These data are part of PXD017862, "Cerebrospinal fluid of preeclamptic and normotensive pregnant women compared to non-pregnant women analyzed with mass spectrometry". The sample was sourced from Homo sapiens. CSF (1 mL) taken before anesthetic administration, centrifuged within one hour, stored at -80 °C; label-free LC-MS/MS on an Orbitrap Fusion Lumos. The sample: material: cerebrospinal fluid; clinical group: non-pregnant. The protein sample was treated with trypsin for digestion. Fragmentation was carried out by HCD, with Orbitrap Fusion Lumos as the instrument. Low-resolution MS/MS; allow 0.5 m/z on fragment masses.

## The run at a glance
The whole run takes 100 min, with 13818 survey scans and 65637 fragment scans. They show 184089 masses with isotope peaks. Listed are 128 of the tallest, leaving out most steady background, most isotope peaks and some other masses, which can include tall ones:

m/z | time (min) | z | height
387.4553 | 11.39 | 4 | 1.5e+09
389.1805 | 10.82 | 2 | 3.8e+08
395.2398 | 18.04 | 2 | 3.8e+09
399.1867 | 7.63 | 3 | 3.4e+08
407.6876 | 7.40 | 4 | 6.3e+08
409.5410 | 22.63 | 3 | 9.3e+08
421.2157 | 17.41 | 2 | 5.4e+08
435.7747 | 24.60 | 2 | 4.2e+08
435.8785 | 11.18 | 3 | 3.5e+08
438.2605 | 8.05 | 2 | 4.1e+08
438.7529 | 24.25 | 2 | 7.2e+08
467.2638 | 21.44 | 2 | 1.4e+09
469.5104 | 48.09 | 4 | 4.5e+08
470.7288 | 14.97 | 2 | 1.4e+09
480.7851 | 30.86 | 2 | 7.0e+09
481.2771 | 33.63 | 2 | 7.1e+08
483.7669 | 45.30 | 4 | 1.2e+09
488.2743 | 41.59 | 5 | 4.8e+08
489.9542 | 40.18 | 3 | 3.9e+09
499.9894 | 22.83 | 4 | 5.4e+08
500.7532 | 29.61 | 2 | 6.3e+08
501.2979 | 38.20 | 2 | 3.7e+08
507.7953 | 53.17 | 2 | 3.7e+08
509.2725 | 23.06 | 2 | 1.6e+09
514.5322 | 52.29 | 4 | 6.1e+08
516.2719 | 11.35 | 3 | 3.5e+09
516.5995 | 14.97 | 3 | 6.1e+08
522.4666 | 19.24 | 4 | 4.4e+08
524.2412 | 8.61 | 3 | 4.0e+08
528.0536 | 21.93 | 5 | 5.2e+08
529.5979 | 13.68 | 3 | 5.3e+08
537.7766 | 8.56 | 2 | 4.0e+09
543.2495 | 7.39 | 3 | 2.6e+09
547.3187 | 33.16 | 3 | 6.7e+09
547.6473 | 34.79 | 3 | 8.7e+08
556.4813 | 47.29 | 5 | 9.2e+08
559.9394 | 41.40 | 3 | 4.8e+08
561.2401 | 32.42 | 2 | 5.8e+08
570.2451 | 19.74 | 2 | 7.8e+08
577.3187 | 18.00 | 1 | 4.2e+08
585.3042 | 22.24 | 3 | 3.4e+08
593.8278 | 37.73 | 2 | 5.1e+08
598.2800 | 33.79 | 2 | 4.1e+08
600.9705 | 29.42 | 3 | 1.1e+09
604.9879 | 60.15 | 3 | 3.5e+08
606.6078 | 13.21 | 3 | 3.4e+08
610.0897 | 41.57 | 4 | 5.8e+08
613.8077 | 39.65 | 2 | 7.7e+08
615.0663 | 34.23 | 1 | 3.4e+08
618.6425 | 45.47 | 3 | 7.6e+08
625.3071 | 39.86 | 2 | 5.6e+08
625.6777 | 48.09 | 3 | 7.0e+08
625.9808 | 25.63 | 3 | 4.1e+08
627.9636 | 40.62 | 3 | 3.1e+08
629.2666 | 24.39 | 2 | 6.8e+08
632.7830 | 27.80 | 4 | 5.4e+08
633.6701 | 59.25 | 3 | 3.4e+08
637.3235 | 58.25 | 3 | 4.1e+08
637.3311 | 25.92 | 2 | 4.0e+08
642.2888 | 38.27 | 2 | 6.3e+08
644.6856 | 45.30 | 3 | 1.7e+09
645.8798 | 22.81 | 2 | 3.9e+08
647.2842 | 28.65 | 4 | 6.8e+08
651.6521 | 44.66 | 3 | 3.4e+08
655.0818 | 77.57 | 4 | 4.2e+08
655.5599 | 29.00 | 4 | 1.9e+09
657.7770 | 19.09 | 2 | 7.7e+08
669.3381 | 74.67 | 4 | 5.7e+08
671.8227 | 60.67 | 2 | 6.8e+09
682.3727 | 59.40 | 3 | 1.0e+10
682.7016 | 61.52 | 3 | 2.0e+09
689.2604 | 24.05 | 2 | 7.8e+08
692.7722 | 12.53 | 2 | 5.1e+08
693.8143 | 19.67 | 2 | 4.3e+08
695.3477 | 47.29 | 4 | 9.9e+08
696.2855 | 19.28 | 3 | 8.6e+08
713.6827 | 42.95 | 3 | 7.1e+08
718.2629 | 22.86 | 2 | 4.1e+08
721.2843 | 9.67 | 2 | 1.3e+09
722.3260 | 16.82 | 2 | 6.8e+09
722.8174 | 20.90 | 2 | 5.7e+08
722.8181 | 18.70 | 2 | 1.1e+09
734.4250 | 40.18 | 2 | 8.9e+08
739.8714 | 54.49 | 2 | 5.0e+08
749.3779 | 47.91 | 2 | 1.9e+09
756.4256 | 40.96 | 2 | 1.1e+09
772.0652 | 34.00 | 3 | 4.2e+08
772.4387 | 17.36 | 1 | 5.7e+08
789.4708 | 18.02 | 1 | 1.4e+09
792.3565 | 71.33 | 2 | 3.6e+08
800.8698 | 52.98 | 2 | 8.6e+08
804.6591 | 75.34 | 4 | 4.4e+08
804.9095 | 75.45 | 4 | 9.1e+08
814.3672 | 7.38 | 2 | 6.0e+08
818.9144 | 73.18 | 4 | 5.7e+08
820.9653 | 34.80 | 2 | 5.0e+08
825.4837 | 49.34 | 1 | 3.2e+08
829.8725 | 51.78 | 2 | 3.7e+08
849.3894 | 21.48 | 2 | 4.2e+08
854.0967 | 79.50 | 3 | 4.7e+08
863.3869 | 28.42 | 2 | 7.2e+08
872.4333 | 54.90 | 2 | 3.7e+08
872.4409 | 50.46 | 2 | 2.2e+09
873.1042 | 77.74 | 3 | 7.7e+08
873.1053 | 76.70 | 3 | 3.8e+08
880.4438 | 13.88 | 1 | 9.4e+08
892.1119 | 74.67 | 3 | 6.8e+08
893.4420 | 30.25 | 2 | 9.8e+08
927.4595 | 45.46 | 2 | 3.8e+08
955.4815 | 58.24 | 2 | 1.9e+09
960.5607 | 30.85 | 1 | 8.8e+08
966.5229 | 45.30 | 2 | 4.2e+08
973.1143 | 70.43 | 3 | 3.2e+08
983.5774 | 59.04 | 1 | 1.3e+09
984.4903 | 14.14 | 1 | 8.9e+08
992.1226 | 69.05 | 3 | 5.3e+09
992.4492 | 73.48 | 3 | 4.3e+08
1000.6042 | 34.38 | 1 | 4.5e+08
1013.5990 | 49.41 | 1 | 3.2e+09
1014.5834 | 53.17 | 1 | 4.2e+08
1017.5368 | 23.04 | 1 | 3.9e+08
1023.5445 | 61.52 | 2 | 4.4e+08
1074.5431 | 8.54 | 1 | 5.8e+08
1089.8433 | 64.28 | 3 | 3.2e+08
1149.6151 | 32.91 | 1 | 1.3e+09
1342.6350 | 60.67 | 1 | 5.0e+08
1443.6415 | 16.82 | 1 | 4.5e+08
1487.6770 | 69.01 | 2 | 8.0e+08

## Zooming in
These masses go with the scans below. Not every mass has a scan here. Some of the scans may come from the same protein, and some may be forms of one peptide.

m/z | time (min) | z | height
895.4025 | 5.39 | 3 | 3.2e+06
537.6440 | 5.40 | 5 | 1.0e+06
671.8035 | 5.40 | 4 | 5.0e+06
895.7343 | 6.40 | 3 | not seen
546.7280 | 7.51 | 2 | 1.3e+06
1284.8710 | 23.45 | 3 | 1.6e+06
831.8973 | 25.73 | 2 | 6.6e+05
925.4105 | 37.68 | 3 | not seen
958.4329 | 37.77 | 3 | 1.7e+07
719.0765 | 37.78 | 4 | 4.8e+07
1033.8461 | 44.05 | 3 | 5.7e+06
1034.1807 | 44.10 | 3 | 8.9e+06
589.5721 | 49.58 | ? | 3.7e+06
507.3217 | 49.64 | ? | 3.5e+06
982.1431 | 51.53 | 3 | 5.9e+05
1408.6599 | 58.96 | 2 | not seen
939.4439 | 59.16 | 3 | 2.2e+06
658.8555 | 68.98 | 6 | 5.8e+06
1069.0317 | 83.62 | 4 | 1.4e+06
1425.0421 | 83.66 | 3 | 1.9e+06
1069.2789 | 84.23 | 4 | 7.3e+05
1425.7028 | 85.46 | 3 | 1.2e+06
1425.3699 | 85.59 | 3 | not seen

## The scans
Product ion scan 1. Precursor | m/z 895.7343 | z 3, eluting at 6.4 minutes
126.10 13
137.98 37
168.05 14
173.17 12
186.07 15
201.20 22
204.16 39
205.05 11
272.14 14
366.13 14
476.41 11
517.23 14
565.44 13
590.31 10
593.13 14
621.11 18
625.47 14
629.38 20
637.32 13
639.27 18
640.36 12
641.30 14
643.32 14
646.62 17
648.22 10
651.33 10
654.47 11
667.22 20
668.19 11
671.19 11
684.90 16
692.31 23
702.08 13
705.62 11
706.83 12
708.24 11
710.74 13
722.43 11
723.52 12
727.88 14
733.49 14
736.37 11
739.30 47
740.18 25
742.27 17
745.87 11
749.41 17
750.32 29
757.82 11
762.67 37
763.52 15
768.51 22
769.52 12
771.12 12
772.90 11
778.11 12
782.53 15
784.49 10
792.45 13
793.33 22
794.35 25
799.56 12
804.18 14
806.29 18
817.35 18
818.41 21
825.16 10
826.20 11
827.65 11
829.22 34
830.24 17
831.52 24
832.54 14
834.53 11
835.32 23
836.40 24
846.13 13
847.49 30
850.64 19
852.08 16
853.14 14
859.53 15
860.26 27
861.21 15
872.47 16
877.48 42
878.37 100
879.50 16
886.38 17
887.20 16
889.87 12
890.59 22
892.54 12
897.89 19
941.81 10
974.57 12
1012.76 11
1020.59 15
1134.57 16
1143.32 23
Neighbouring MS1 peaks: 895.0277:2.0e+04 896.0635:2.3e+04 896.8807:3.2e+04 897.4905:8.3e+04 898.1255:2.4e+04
Shortlist:
1) AEAEENEKETAVSTEDDSHHKAEK via the M+1 peak - 0.85
Fragment annotation:
y(6) 749.41
y(7) 836.40
y(12)(2+) 692.31
y(16)(2+) 892.54
b(3) 272.14
b(12)(2+) 651.33
a(2) 173.17
b(2) or b(4)(2+) 201.20

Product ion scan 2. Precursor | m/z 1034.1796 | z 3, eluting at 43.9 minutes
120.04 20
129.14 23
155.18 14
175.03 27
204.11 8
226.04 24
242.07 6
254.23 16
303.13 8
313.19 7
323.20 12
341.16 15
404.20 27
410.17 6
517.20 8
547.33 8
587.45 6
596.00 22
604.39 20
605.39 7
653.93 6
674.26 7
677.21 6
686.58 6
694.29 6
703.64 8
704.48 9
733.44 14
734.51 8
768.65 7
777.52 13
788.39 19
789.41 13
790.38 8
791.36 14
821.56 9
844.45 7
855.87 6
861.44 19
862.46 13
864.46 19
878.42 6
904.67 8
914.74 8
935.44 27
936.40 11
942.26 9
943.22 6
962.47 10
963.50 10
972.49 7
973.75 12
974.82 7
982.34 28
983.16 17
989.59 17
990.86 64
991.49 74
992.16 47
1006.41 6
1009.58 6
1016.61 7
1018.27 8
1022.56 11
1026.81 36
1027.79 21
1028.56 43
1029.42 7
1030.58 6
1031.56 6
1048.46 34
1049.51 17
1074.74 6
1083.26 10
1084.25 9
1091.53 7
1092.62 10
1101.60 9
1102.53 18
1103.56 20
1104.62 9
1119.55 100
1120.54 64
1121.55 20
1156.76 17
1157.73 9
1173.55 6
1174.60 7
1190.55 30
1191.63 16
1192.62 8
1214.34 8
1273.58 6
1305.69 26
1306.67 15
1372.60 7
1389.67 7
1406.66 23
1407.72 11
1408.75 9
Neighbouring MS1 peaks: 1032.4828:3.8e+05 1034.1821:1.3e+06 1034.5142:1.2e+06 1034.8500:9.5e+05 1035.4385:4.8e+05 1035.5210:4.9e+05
Shortlist:
1) KLSENTDFLAPGVSSFTDSNQQESITKR via the M+1 peak - 0.90
Fragment annotation:
y(1) 175.03
y(2) 303.13
y(3) 404.20
y(4) 517.20
y(5) 604.39
y(6) 733.44
y(7) 861.44
y(8) 989.59
y(9) 1103.56
y(10) 1190.55
y(10)(2+) 596.00
y(11) 1305.69
y(12) 1406.66
y(13)(2+) 777.52
y(15)(2+) 864.46
y(18)(2+) 990.86
y(19)(2+) 1026.81
y(20)(2+) 1083.26
y(21)(2+) 1156.76
y(22)(2+) 1214.34
b(2) 242.07
b(7) 788.39
b(8) 935.44
b(9) 1048.46
b(10) 1119.55
b(12) 1273.58
b(13) 1372.60
y(7)-17 844.45
y(8)-17 972.49
y(10)-17 1173.55
y(12)-17 1389.67
b(9)-17 1031.56
b(10)-18 1101.60
b(10)-17 1102.53
a(10) 1091.53
imm(F) 120.04
y(5) isotope 605.39
y(6) isotope 734.51
y(7) isotope 862.46
b(8) isotope 936.40
b(9) isotope 1049.51
y(9) isotope 1104.62
b(10) isotope 1120.54
y(10) isotope 1191.63
y(11) isotope 1306.67
y(12) isotope 1407.72

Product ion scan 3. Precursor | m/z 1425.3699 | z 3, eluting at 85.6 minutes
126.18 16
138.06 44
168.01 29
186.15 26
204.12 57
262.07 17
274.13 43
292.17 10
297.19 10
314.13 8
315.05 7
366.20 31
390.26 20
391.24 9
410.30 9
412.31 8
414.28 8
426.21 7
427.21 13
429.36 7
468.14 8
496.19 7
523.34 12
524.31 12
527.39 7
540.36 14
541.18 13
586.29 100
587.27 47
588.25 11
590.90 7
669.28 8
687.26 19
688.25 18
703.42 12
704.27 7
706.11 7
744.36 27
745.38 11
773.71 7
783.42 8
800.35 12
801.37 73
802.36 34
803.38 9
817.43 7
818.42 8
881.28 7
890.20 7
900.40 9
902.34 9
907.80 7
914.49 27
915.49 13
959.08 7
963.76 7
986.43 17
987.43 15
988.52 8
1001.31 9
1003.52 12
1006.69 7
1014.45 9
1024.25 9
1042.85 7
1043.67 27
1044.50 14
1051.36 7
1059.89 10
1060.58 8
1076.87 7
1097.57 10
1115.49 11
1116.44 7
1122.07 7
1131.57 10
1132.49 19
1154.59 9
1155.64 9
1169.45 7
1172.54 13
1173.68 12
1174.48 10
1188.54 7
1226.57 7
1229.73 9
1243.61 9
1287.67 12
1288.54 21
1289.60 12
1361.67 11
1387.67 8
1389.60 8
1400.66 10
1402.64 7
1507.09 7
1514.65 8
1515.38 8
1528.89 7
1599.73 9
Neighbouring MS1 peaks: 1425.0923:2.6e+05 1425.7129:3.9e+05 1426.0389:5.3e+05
Shortlist:
1) QGQIIYNWQGAQSTQDEVAASAILTAQLDEELGGTPVQSR via the M+1 peak - 0.35
2) QGQIIYNWQ[Deamidated]GAQSTQDEVAASAILTAQLDEELGGTPVQSR - 0.15
3) QGQIIYNWQGAQSTQ[Deamidated]DEVAASAILTAQLDEELGGTPVQSR - 0.15
4) QGQIIYN[Deamidated]WQGAQSTQDEVAASAILTAQLDEELGGTPVQSR - 0.10
Fragment annotation for the leading candidate:
y(2) 262.07
y(3) 390.26
y(5) 586.29
y(6) 687.26
y(7) 744.36
y(8) 801.37
y(9) 914.49
y(10) 1043.67
y(11) 1172.54
y(12) 1287.67
y(13) 1400.66
y(14) 1528.89
y(15) 1599.73
b(2) 186.15
b(3) 314.13
b(4) 427.21
b(5) 540.36
b(6) 703.42
b(7) 817.43
b(8) 1003.52
b(9) 1131.57
b(10) 1188.54
b(12) 1387.67
y(6)-18 669.28
y(8)-18 783.42
b(2)-18 168.01
b(3)-17 297.19
b(5)-17 523.34
b(8)-17 986.43
b(7)-17 or y(15)(2+) 800.35
y(11)-18 or y(23)-18(2+) 1154.59
y(5) isotope 587.27
b(6) isotope 704.27
y(7) isotope 745.38
y(8) isotope 802.36
y(9) isotope 915.49
y(10) isotope 1044.50

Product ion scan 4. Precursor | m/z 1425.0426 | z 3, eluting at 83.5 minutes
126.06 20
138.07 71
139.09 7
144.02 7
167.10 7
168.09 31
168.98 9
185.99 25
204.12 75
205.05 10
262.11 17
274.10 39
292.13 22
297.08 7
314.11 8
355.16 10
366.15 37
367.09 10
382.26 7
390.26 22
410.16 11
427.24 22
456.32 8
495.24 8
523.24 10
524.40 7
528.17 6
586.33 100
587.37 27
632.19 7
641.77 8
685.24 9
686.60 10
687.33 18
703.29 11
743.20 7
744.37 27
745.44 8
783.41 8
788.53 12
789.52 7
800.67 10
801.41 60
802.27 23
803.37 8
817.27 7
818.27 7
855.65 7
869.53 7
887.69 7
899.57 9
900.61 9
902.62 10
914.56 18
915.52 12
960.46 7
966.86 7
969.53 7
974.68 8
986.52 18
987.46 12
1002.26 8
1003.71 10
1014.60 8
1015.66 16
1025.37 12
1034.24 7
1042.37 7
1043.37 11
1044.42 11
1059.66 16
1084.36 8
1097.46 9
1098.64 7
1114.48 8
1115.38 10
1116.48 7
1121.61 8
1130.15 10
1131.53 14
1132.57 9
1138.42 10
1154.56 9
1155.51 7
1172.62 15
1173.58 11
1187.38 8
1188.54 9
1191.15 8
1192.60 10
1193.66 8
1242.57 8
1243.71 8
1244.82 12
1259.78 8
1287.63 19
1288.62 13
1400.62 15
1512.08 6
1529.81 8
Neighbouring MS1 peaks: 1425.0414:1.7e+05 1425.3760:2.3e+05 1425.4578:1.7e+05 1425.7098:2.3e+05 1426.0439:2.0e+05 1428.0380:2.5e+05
Shortlist:
1) QGQIIYNWQGAQSTQDEVAASAILTAQLDEELGGTPVQSR - 0.99
Fragment annotation:
y(2) 262.11
y(3) 390.26
y(5) 586.33
y(6) 687.33
y(7) 744.37
y(8) 801.41
y(9) 914.56
y(11) 1172.62
y(12) 1287.63
y(13) 1400.62
b(2) 185.99
b(3) 314.11
b(4) 427.24
b(6) 703.29
b(7) 817.27
b(9) 1131.53
b(10) 1188.54
b(21)(2+) 1138.42
y(8)-18 783.41
b(2)-18 168.09
b(3)-17 297.08
b(4)-17 410.16
b(5)-17 523.24
b(8)-17 986.52
b(11)-17 1242.57
y(20)(2+) or y(10) 1043.37
b(9)-17 or y(22)(2+) 1114.48
y(11)-18 or y(23)-18(2+) 1154.56
y(5) isotope 587.37
y(7) isotope 745.44
y(8) isotope 802.27
y(9) isotope 915.52
b(8)-17 isotope 987.46
b(9) isotope 1132.57
y(11) isotope 1173.58
y(12) isotope 1288.62

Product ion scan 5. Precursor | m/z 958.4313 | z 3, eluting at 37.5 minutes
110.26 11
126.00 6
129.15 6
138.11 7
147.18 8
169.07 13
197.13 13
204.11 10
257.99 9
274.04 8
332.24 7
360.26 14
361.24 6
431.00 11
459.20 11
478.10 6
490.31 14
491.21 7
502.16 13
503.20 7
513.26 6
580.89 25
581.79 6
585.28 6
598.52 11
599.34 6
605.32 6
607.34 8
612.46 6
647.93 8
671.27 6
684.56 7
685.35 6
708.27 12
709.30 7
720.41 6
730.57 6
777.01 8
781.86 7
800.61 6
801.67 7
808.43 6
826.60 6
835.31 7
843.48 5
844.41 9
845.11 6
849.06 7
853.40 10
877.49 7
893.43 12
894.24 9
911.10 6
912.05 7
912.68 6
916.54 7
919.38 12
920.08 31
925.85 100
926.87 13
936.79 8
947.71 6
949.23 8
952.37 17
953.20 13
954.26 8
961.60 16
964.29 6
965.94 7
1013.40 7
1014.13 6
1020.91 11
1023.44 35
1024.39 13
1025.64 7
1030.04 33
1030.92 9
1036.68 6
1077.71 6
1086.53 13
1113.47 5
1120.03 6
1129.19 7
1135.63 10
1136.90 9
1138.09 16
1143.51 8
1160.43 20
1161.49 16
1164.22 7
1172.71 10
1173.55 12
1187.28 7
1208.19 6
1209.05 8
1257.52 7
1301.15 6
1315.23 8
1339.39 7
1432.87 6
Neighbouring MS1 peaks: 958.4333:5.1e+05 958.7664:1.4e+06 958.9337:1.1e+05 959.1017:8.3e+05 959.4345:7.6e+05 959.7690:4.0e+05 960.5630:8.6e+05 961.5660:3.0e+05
Shortlist:
1) VPFDAATLHTSTAMAAQHGMDDDGTGQK - 0.99
Fragment annotation:
y(1) 147.18
y(2)(2+) 138.11
y(3) 332.24
y(5) 490.31
y(6) 605.32
y(7) 720.41
y(8) 835.31
y(10) 1023.44
y(11) 1160.43
y(11)(2+) 580.89
y(18)(2+) 911.10
y(19)(2+) 961.60
y(20)(2+) 1030.04
y(21)(2+) 1086.53
y(22)(2+) 1136.90
y(23)(2+) 1172.71
y(24)(2+) 1208.19
y(25)(3+) 844.41
y(26)(3+) 893.43
b(2) 197.13
b(4) 459.20
y(1)-18 129.15
y(11)-17 1143.51
y(20)-18(2+) 1020.91
a(2) 169.07
b(18)(2+) or y(27)(3+) 925.85
y(10) isotope 1024.39
y(11) isotope 1161.49

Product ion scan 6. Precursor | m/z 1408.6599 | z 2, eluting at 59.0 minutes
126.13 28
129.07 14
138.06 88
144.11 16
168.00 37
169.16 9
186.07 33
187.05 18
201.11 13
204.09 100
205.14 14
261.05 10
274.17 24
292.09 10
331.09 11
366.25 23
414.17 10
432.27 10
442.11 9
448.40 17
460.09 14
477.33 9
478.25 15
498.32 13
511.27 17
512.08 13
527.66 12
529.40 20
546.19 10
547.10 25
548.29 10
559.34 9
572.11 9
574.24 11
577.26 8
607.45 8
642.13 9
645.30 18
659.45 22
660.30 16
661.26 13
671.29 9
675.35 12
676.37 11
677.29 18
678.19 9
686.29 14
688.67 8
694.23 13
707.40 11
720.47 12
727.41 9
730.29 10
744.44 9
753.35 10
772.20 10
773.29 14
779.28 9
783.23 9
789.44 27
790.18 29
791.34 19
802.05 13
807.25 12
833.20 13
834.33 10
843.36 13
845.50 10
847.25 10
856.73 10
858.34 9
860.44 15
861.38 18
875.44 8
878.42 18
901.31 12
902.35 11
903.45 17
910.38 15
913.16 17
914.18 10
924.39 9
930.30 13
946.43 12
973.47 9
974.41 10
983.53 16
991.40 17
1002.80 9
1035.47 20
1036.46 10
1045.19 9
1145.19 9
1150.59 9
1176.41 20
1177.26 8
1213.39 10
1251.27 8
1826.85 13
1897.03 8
Shortlist:
1) LSENTDFLAPGVSSFTDSNQQ[Deamidated]ESITK - 0.35
2) LSENTDFLAPGVSSFTDSNQ[Deamidated]QESITK - 0.25
3) LSENTDFLAPGVSSFTDSN[Deamidated]QQESITK - 0.25
The doubt is over which residue is modified.
Fragment annotation for the leading candidate:
y(4) 448.40
y(5) 577.26
y(9) 1035.47
y(10) 1150.59
y(18) 1897.03
b(2) 201.11
b(7) 807.25
b(9) 991.40
y(1)-18 129.07
y(5)-18 559.34
b(6)-18 642.13
b(7)-18 789.44
b(7)-17 790.18
b(8)-17 903.45
b(9)-18 973.47
b(9)-17 974.41
a(7) 779.28
b(7)-17 isotope 791.34
y(9) isotope 1036.46

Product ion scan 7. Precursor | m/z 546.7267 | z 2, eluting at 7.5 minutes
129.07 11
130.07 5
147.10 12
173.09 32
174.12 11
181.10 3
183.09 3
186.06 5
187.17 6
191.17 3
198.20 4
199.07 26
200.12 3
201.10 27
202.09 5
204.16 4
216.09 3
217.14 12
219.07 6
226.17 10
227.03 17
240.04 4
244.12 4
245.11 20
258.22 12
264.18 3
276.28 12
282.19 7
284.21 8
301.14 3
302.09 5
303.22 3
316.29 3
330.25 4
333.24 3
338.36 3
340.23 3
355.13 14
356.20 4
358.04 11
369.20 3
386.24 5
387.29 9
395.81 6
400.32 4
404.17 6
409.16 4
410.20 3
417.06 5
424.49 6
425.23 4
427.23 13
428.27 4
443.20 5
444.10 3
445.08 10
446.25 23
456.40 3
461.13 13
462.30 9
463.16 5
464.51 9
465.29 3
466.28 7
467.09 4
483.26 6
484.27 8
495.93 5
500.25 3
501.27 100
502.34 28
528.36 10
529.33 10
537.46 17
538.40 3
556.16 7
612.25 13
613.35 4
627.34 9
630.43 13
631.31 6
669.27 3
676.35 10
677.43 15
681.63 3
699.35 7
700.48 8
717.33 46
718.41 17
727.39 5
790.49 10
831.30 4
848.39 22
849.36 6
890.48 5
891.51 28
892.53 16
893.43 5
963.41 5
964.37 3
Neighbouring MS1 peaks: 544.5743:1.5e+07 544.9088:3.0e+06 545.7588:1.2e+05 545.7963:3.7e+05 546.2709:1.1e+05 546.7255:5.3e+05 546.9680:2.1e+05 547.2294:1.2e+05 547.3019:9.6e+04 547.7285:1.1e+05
Shortlist:
1) EDMSEPQEK - 0.90
Fragment annotation:
y(1) 147.10
y(2) 276.28
y(3) 404.17
y(4) 501.27
y(5) 630.43
y(6) 717.33
y(7) 848.39
y(8) 963.41
b(2) 245.11
b(4) 463.16
y(1)-18 129.07
y(2)-18 258.22
y(3)-18 386.24
y(3)-17 387.29
y(4)-18 483.26
y(4)-17 484.27
y(6)-18 699.35
b(2)-18 227.03
b(3)-18 358.04
b(4)-18 445.08
a(2) 217.14
y(4) isotope 502.34
y(5) isotope 631.31
y(6) isotope 718.41
y(7) isotope 849.36
y(8) isotope 964.37

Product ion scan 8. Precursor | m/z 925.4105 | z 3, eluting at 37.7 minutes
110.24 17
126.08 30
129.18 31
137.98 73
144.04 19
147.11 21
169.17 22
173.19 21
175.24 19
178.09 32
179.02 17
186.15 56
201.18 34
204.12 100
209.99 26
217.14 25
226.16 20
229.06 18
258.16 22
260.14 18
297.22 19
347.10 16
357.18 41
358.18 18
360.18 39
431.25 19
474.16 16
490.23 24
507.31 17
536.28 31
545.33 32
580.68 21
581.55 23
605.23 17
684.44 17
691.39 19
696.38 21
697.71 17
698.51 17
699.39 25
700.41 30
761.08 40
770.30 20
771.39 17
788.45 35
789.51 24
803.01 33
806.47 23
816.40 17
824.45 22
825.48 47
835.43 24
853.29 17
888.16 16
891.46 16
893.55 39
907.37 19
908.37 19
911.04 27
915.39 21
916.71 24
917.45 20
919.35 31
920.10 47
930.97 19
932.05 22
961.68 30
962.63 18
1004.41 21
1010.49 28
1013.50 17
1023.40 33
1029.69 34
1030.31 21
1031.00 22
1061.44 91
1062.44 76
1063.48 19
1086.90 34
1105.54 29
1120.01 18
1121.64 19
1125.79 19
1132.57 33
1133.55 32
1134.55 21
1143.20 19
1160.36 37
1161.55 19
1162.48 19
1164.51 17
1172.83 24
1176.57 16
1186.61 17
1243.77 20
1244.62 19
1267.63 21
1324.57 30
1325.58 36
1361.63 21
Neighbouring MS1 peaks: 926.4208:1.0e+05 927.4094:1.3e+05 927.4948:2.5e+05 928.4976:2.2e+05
Against scan 5, this peptide measures about 99.06 Da lighter. The peaks in common include that scan's y(6), y(10), y(11), y(18)(2+), y(19)(2+), y(20)(2+), y(21)(2+) and y(23)(2+). Moved by the same mass: scan 5's b(4) to 360.18 (b(3) here).
Shortlist:
1) PFDAATLHTSTAMAAQHGMDDDGTGQK - 0.99
Fragment annotation:
y(1) 147.11
y(5) 490.23
y(6) 605.23
y(10) 1023.40
y(11) 1160.36
y(16)(3+) 545.33
y(18)(2+) 911.04
y(19)(2+) 961.68
y(20)(2+) 1029.69
y(21)(2+) 1086.90
y(23)(2+) 1172.83
b(3) 360.18
b(4) 431.25
b(8) 853.29
b(22)(2+) 1143.20
y(1)-18 129.18
y(2)-17 258.16
a(2) or y(4)(2+) 217.14
y(8) or b(8)-18 835.43
parent-18(3+) 919.35
imm(H) 110.24
y(11) isotope 1161.55

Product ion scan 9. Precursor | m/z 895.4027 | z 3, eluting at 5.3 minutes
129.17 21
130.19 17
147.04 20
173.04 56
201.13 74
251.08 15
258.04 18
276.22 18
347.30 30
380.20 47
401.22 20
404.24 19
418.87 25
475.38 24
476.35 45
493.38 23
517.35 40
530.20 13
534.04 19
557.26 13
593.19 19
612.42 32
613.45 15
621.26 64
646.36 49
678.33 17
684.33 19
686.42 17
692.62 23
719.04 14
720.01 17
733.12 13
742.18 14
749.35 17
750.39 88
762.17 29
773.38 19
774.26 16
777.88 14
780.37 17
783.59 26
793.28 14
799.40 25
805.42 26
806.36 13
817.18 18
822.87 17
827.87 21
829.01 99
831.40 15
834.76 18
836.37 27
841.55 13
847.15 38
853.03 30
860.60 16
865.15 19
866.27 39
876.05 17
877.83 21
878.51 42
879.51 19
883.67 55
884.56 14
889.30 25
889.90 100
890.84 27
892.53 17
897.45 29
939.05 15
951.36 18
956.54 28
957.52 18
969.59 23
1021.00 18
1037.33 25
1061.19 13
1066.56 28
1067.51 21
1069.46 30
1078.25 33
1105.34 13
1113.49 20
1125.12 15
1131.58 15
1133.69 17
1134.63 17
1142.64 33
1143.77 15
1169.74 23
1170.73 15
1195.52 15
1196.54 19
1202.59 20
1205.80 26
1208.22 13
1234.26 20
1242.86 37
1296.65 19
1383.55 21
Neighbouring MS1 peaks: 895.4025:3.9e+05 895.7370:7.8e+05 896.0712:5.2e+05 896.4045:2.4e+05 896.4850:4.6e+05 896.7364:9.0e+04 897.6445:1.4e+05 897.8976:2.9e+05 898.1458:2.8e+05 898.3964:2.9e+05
Shortlist:
1) AEAEENEKETAVSTEDDSHHKAEK - 0.99
Fragment annotation:
y(1) 147.04
y(2) 276.22
y(3) 347.30
y(4) 475.38
y(5) 612.42
y(6) 749.35
y(7) 836.37
y(8) 951.36
y(8)(2+) 476.35
y(9) 1066.56
y(9)(2+) 534.04
y(10) 1195.52
y(11) 1296.65
y(12) 1383.55
y(12)(2+) 692.62
y(13)(2+) 742.18
y(15)(2+) 827.87
y(16)(2+) 892.53
y(17)(2+) 956.54
y(18)(2+) 1021.00
y(19)(2+) 1078.25
y(20)(2+) 1142.64
y(22)(2+) 1242.86
y(22)(3+) 829.01
b(2) 201.13
b(4) 401.22
b(5) 530.20
b(7) 773.38
b(10) 1131.58
b(11) 1202.59
b(19)(2+) 1037.33
b(21)(2+) 1169.74
b(23)(3+) 847.15
y(1)-18 129.17
b(10)-18 1113.49
a(2) 173.04
y(5) isotope 613.45
y(9) isotope 1067.51

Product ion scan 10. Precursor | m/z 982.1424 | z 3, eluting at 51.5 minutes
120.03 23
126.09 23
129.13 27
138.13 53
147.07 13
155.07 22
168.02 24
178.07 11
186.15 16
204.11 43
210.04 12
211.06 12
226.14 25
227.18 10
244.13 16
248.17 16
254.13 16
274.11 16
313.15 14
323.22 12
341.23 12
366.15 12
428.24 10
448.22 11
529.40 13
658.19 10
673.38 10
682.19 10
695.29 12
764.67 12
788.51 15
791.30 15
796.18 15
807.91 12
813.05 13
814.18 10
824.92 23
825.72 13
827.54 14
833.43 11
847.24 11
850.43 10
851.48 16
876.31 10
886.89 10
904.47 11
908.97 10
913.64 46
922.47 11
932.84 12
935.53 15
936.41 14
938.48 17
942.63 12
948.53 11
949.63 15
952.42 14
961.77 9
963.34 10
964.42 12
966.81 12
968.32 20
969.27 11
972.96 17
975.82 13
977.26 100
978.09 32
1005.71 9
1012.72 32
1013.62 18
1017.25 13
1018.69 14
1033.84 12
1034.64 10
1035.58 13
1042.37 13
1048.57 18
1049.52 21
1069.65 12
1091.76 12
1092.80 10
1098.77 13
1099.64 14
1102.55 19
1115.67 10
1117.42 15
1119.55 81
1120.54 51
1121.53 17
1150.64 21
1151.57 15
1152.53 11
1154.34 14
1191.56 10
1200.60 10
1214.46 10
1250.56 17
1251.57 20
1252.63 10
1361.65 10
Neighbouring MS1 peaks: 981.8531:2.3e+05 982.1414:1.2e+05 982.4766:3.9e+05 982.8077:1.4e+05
Shortlist:
1) KLSENTDFLAPGVSSFTDSN[Deamidated]QQESITK - 0.70
2) KLSENTDFLAPGVSSFTDSNQ[Deamidated]QESITK - 0.15
3) KLSENTDFLAPGVSSFTDSNQQ[Deamidated]ESITK - 0.10
The doubt is over which residue is modified.
Fragment annotation for the leading candidate:
y(1) 147.07
y(2) 248.17
y(4) 448.22
y(7) 833.43
y(8) 948.53
y(9) 1035.58
y(10) 1150.64
y(11) 1251.57
y(17)(2+) 913.64
y(19)(2+) 1005.71
b(6) 673.38
b(7) 788.51
b(8) 935.53
b(9) 1048.57
b(10) 1119.55
y(1)-18 129.13
b(10)-17 1102.55
imm(F) 120.03
y(10) isotope 1151.57
y(11) isotope 1252.63

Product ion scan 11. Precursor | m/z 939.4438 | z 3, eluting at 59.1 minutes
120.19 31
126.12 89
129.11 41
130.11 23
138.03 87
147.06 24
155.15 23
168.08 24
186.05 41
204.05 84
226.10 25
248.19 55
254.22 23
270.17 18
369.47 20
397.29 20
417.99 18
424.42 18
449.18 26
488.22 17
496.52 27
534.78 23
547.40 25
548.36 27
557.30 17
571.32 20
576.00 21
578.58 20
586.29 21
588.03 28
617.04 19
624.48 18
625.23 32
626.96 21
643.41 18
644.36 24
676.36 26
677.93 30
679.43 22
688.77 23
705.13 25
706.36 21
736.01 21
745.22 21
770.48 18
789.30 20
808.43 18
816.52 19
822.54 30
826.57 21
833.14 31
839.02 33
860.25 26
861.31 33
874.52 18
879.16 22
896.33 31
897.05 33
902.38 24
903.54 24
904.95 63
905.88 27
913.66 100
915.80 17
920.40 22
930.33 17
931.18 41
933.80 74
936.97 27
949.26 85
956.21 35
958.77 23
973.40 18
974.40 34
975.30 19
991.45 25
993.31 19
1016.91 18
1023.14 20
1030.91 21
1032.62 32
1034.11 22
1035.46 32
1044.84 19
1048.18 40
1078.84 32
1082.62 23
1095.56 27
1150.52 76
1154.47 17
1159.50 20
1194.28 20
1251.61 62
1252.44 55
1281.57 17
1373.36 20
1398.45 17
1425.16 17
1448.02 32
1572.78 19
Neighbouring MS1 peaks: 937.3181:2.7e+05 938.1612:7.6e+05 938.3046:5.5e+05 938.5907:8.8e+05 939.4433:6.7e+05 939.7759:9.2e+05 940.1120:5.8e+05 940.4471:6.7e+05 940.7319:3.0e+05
Shortlist:
1) LSENTDFLAPGVSSFTDSN[Deamidated]QQESITK - 0.25
2) LSENTDFLAPGVSSFTDSNQQ[Deamidated]ESITK - 0.20
3) LSENTDFLAPGVSSFTDSNQ[Deamidated]QESITK - 0.10
The doubt is over which residue is modified.
Fragment annotation for the leading candidate:
y(1) 147.06
y(2) 248.19
y(9) 1035.46
y(10) 1150.52
y(10)(2+) 576.00
y(11) 1251.61
y(12) 1398.45
y(14) 1572.78
y(17)(2+) 913.66
y(18)(2+) 949.26
y(20)(2+) 1078.84
b(8) 920.40
b(9) 991.45
y(1)-18 129.11
y(7)-17 816.52
b(7)-18 789.30
b(8)-18 902.38
b(9)-18 973.40
parent-18(3+) 933.80
imm(F) 120.19
y(11) isotope 1252.44

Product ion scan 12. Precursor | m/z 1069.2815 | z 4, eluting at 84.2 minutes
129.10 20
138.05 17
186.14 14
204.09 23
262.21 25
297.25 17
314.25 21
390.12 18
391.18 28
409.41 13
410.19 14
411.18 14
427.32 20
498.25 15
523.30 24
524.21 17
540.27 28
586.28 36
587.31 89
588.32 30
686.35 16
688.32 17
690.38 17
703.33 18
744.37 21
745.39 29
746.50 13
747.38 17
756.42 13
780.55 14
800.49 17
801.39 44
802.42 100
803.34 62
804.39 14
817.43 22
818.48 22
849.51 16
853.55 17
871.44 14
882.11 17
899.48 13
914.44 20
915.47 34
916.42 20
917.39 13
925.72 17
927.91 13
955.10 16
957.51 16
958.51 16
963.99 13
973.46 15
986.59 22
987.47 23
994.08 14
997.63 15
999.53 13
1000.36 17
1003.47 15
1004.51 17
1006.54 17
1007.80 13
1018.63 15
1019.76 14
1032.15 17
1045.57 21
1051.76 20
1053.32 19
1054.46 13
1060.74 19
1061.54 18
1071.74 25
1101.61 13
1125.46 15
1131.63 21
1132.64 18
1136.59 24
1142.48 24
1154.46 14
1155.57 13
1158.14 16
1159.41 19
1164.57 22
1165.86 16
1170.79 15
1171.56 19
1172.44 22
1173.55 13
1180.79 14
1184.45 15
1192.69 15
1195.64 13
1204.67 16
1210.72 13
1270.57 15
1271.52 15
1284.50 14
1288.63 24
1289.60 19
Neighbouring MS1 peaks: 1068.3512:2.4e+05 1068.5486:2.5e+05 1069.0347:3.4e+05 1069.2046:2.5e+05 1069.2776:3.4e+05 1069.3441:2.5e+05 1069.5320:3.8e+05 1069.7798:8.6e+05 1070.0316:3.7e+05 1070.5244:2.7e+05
Shortlist:
1) QGQIIYNWQGAQSTQDEVAASAILTAQLDEELGGTPVQSR via the M+1 peak - 0.70
2) QGQIIYNWQGAQSTQDEVAASAILTAQLDEELGGTPVQ[Deamidated]SR - 0.15
Either deamidation, or the instrument picked a heavier isotope.
Fragment annotation for the leading candidate:
y(2) 262.21
y(3) 390.12
y(5) 586.28
y(7) 744.37
y(8) 801.39
y(9) 914.44
b(2) 186.14
b(5) 540.27
b(6) 703.33
b(7) 817.43
b(8) 1003.47
b(9) 1131.63
y(12)-17 1270.57
b(4)-17 410.19
b(5)-17 523.30
b(6)-17 686.35
b(10)-17 1171.56
b(9) isotope 1132.64
y(12)-17 isotope 1271.52

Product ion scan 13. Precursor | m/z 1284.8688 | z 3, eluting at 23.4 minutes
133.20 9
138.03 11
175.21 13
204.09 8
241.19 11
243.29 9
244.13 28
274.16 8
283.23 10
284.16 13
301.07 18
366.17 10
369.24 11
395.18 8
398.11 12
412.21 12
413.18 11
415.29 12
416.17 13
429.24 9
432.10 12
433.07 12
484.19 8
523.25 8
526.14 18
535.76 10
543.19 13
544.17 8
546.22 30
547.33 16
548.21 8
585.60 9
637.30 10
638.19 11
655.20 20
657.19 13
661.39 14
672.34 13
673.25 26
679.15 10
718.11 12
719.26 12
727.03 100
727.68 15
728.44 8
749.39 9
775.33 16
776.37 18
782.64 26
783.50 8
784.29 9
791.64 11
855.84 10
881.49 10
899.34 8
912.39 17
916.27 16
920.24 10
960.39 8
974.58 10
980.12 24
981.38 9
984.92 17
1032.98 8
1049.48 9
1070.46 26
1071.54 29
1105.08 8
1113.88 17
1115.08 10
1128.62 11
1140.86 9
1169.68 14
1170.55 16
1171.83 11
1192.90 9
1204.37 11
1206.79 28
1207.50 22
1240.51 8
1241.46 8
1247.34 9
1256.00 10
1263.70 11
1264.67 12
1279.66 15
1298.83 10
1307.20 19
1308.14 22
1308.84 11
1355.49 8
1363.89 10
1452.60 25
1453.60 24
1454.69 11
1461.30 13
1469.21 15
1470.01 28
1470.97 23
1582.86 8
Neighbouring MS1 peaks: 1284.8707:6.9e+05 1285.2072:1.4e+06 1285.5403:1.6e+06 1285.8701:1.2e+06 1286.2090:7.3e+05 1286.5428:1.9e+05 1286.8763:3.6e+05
Shortlist:
1) DQGN[Deamidated]QEQDPNISNGEEEEEKEPGEVGTHNDNQER - 0.55
2) DQGNQ[Deamidated]EQDPNISNGEEEEEKEPGEVGTHNDNQER - 0.20
3) DQGNQEQ[Deamidated]DPNISNGEEEEEKEPGEVGTHNDNQER - 0.15
The doubt is over which residue is modified.
Fragment annotation for the leading candidate:
y(1) 175.21
y(3) 432.10
y(4) 546.22
y(5) 661.39
y(6) 775.33
y(7) 912.39
y(9) 1070.46
y(9)(2+) 535.76
y(12) 1355.49
y(13) 1452.60
y(13)(2+) 727.03
y(17)(2+) 984.92
y(21)(2+) 1206.79
y(22)(2+) 1263.70
y(23)(2+) 1307.20
y(24)(2+) 1363.89
y(26)(2+) 1469.21
b(2) 244.13
b(3) 301.07
b(4) 416.17
b(6) 673.25
b(8) 916.27
b(11) 1240.51
b(4)-18 398.11
b(5)-18 526.14
b(6)-18 655.20
b(7)-17 784.29
b(8)-17 899.34
b(11) isotope 1241.46
y(13) isotope 1453.60

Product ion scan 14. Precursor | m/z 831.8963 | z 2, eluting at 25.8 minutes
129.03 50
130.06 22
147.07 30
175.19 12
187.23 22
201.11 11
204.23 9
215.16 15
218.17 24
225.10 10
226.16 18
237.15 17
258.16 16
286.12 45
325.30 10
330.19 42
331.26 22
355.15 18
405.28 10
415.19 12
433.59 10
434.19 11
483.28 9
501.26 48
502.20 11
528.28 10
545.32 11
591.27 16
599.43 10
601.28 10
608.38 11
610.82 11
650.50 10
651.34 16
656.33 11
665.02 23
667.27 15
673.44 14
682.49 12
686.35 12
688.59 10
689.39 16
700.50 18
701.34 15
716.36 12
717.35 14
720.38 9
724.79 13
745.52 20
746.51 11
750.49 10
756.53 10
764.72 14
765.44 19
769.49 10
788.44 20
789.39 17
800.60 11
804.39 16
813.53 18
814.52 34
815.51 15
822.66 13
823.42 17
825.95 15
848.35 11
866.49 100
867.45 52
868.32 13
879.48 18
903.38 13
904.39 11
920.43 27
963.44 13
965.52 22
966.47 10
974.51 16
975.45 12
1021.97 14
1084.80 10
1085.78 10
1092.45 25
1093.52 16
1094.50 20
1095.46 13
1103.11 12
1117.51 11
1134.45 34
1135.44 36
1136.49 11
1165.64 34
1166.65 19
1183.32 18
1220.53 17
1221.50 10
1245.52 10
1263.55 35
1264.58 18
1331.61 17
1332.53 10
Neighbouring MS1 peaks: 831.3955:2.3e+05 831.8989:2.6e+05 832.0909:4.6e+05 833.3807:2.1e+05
Compared with scan 7, the neutral mass is about 570.34 Da heavier. Shared peaks include that scan's y(1), y(4), y(6), y(7) and y(8).
Shortlist:
1) TLDIKEDMSEPQEK - 0.99
Fragment annotation:
y(1) 147.07
y(4) 501.26
y(6) 717.35
y(7) 848.35
y(8) 963.44
y(9) 1092.45
y(10) 1220.53
y(10)(2+) 610.82
b(2) 215.16
b(3) 330.19
b(6) 700.50
y(1)-18 129.03
y(2)-18 258.16
y(4)-18 483.28
b(6)-18 682.49
a(2) 187.23
a(4) 415.19
y(4) isotope 502.20
y(9) isotope 1093.52
y(10) isotope 1221.50

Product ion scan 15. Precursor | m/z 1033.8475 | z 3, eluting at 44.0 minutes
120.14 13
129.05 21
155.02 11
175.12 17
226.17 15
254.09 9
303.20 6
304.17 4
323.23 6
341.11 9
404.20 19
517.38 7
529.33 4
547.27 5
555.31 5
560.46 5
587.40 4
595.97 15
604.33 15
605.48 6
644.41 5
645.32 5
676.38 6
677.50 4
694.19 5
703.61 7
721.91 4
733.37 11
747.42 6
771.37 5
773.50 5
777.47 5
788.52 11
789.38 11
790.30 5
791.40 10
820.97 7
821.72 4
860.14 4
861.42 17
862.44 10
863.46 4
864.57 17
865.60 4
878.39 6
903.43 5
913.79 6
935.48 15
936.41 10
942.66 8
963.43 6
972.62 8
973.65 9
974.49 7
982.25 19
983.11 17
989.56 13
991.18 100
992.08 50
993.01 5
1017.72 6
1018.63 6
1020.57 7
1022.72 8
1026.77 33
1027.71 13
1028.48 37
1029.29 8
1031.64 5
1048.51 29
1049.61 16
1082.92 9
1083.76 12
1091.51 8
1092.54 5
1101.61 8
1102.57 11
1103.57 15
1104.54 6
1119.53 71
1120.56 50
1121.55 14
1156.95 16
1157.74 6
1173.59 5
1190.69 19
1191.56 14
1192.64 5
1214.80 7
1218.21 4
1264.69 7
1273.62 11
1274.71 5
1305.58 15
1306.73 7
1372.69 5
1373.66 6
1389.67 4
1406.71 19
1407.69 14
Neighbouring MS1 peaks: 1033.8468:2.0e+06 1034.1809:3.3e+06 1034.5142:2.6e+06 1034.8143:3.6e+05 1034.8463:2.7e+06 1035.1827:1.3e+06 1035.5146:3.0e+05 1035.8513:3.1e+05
Shortlist:
1) KLSENTDFLAPGVSSFTDSNQQESITKR - 0.99
Fragment annotation:
y(1) 175.12
y(2) 303.20
y(3) 404.20
y(4) 517.38
y(5) 604.33
y(6) 733.37
y(7) 861.42
y(8) 989.56
y(9) 1103.57
y(10) 1190.69
y(10)(2+) 595.97
y(11) 1305.58
y(12) 1406.71
y(13)(2+) 777.47
y(14)(2+) 820.97
y(15)(2+) 864.57
y(17)(2+) 942.66
y(18)(2+) 991.18
y(19)(2+) 1026.77
y(20)(2+) 1082.92
y(21)(2+) 1156.95
y(23)(2+) 1264.69
b(8) 935.48
b(9) 1048.51
b(10) 1119.53
b(10)(2+) 560.46
b(12) 1273.62
b(13) 1372.69
y(10)-17 1173.59
y(12)-17 1389.67
b(5)-17 555.31
b(10)-18 1101.61
b(10)-17 1102.57
a(10) 1091.51
imm(F) 120.14
y(5) isotope 605.48
y(7) isotope 862.44
b(8) isotope 936.41
b(9) isotope 1049.61
y(9) isotope 1104.54
b(10) isotope 1120.56
y(10) isotope 1191.56
b(12) isotope 1274.71
y(11) isotope 1306.73
y(12) isotope 1407.69

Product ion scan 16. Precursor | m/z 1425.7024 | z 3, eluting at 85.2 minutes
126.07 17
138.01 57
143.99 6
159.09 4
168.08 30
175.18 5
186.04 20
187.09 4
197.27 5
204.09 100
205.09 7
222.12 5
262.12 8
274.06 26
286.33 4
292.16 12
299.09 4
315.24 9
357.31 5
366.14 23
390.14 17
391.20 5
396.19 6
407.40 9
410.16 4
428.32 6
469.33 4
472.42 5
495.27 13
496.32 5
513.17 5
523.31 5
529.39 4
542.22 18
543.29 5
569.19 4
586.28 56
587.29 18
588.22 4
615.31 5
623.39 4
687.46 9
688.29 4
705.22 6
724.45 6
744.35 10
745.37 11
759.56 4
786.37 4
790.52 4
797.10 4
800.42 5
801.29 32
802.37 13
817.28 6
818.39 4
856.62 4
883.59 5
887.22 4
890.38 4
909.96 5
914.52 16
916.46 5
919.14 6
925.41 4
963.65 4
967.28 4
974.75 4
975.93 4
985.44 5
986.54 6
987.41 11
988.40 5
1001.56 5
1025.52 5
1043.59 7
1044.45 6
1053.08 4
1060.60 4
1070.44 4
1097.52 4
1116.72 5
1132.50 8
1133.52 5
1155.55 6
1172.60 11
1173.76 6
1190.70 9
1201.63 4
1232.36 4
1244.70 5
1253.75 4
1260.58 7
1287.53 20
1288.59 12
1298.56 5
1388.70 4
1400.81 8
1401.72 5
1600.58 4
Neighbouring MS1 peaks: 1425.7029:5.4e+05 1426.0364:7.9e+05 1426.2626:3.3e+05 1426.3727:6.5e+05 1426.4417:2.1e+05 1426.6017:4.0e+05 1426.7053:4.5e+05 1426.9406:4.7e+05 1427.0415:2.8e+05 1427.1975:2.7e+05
Shortlist:
1) QGQ[Deamidated]IIYNWQGAQSTQDEVAASAILTAQLDEELGGTPVQSR via the M+1 peak - 0.80
Fragment annotation:
y(1) 175.18
y(2) 262.12
y(3) 390.14
y(5) 586.28
y(6) 687.46
y(7) 744.35
y(8) 801.29
y(9) 914.52
y(10) 1043.59
y(11) 1172.60
y(12) 1287.53
b(2) 186.04
b(3) 315.24
b(9) 1132.50
b(11) 1260.58
b(12) 1388.70
y(10)-18 1025.52
y(11)-17 1155.55
b(2)-18 168.08
b(4)-18 410.16
b(5)-18 523.31
b(8)-17 987.41
imm(W) 159.09
y(3) isotope 391.20
y(5) isotope 587.29
y(6) isotope 688.29
y(8) isotope 802.37
b(8)-17 isotope 988.40
b(9) isotope 1133.52
y(11) isotope 1173.76
y(12) isotope 1288.59

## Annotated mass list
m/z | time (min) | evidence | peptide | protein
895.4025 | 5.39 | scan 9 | AEAEENEKETAVSTEDDSHHKAEK | SPARCL1
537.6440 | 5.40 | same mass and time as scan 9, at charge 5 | AEAEENEKETAVSTEDDSHHKAEK | SPARCL1
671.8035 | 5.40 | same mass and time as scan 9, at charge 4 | AEAEENEKETAVSTEDDSHHKAEK | SPARCL1
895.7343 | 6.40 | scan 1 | AEAEENEKETAVSTEDDSHHKAEK via the M+1 peak | SPARCL1
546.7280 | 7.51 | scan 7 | EDMSEPQEK | SPARCL1
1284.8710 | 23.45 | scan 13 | DQGN[Deamidated]QEQDPNISNGEEEEEKEPGEVGTHNDNQER (site uncertain) | SPARCL1
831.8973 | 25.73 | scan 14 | TLDIKEDMSEPQEK | SPARCL1
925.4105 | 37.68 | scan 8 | PFDAATLHTSTAMAAQHGMDDDGTGQK | GSN
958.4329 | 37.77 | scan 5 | VPFDAATLHTSTAMAAQHGMDDDGTGQK | GSN
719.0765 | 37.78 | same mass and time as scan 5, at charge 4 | VPFDAATLHTSTAMAAQHGMDDDGTGQK | GSN
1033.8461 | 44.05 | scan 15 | KLSENTDFLAPGVSSFTDSNQQESITKR | SPARCL1
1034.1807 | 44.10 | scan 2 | KLSENTDFLAPGVSSFTDSNQQESITKR via the M+1 peak | SPARCL1
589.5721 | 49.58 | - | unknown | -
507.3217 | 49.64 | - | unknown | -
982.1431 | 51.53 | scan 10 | KLSENTDFLAPGVSSFTDSN[Deamidated]QQESITK (site uncertain) | SPARCL1
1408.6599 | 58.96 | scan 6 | LSENTDFLAPGVSSFTDSNQQ[Deamidated]ESITK (site uncertain) | SPARCL1
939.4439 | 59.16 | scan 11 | LSENTDFLAPGVSSFTDSN[Deamidated]QQESITK (only a guess) | SPARCL1, if the peptide is right
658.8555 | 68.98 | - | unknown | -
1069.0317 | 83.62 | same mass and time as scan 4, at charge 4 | QGQIIYNWQGAQSTQDEVAASAILTAQLDEELGGTPVQSR | GSN
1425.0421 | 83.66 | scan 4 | QGQIIYNWQGAQSTQDEVAASAILTAQLDEELGGTPVQSR | GSN
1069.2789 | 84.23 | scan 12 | QGQIIYNWQGAQSTQDEVAASAILTAQLDEELGGTPVQSR via the M+1 peak (uncertain) | GSN
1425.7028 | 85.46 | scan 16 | QGQ[Deamidated]IIYNWQGAQSTQDEVAASAILTAQLDEELGGTPVQSR via the M+1 peak (uncertain) | GSN, if the peptide is right
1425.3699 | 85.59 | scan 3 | QGQIIYNWQGAQSTQDEVAASAILTAQLDEELGGTPVQSR via the M+1 peak (only a guess) | GSN, if the peptide is right

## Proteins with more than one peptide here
- Scans 1, 2, 6, 7, 9, 10, 13, 14 and 15: 7 peptides of SPARC-like protein 1 (SPARCL1, Q14515). These scans cover residues 47-70, 119-160 and 187-220 of its 664 residues. Scan 11 may belong here too.
- Scans 4, 5, 8 and 12: 3 peptides of Gelsolin (GSN, P06396). These scans cover residues 420-447 and 486-525 of its 782 residues. Scans 3 and 16 may belong here too.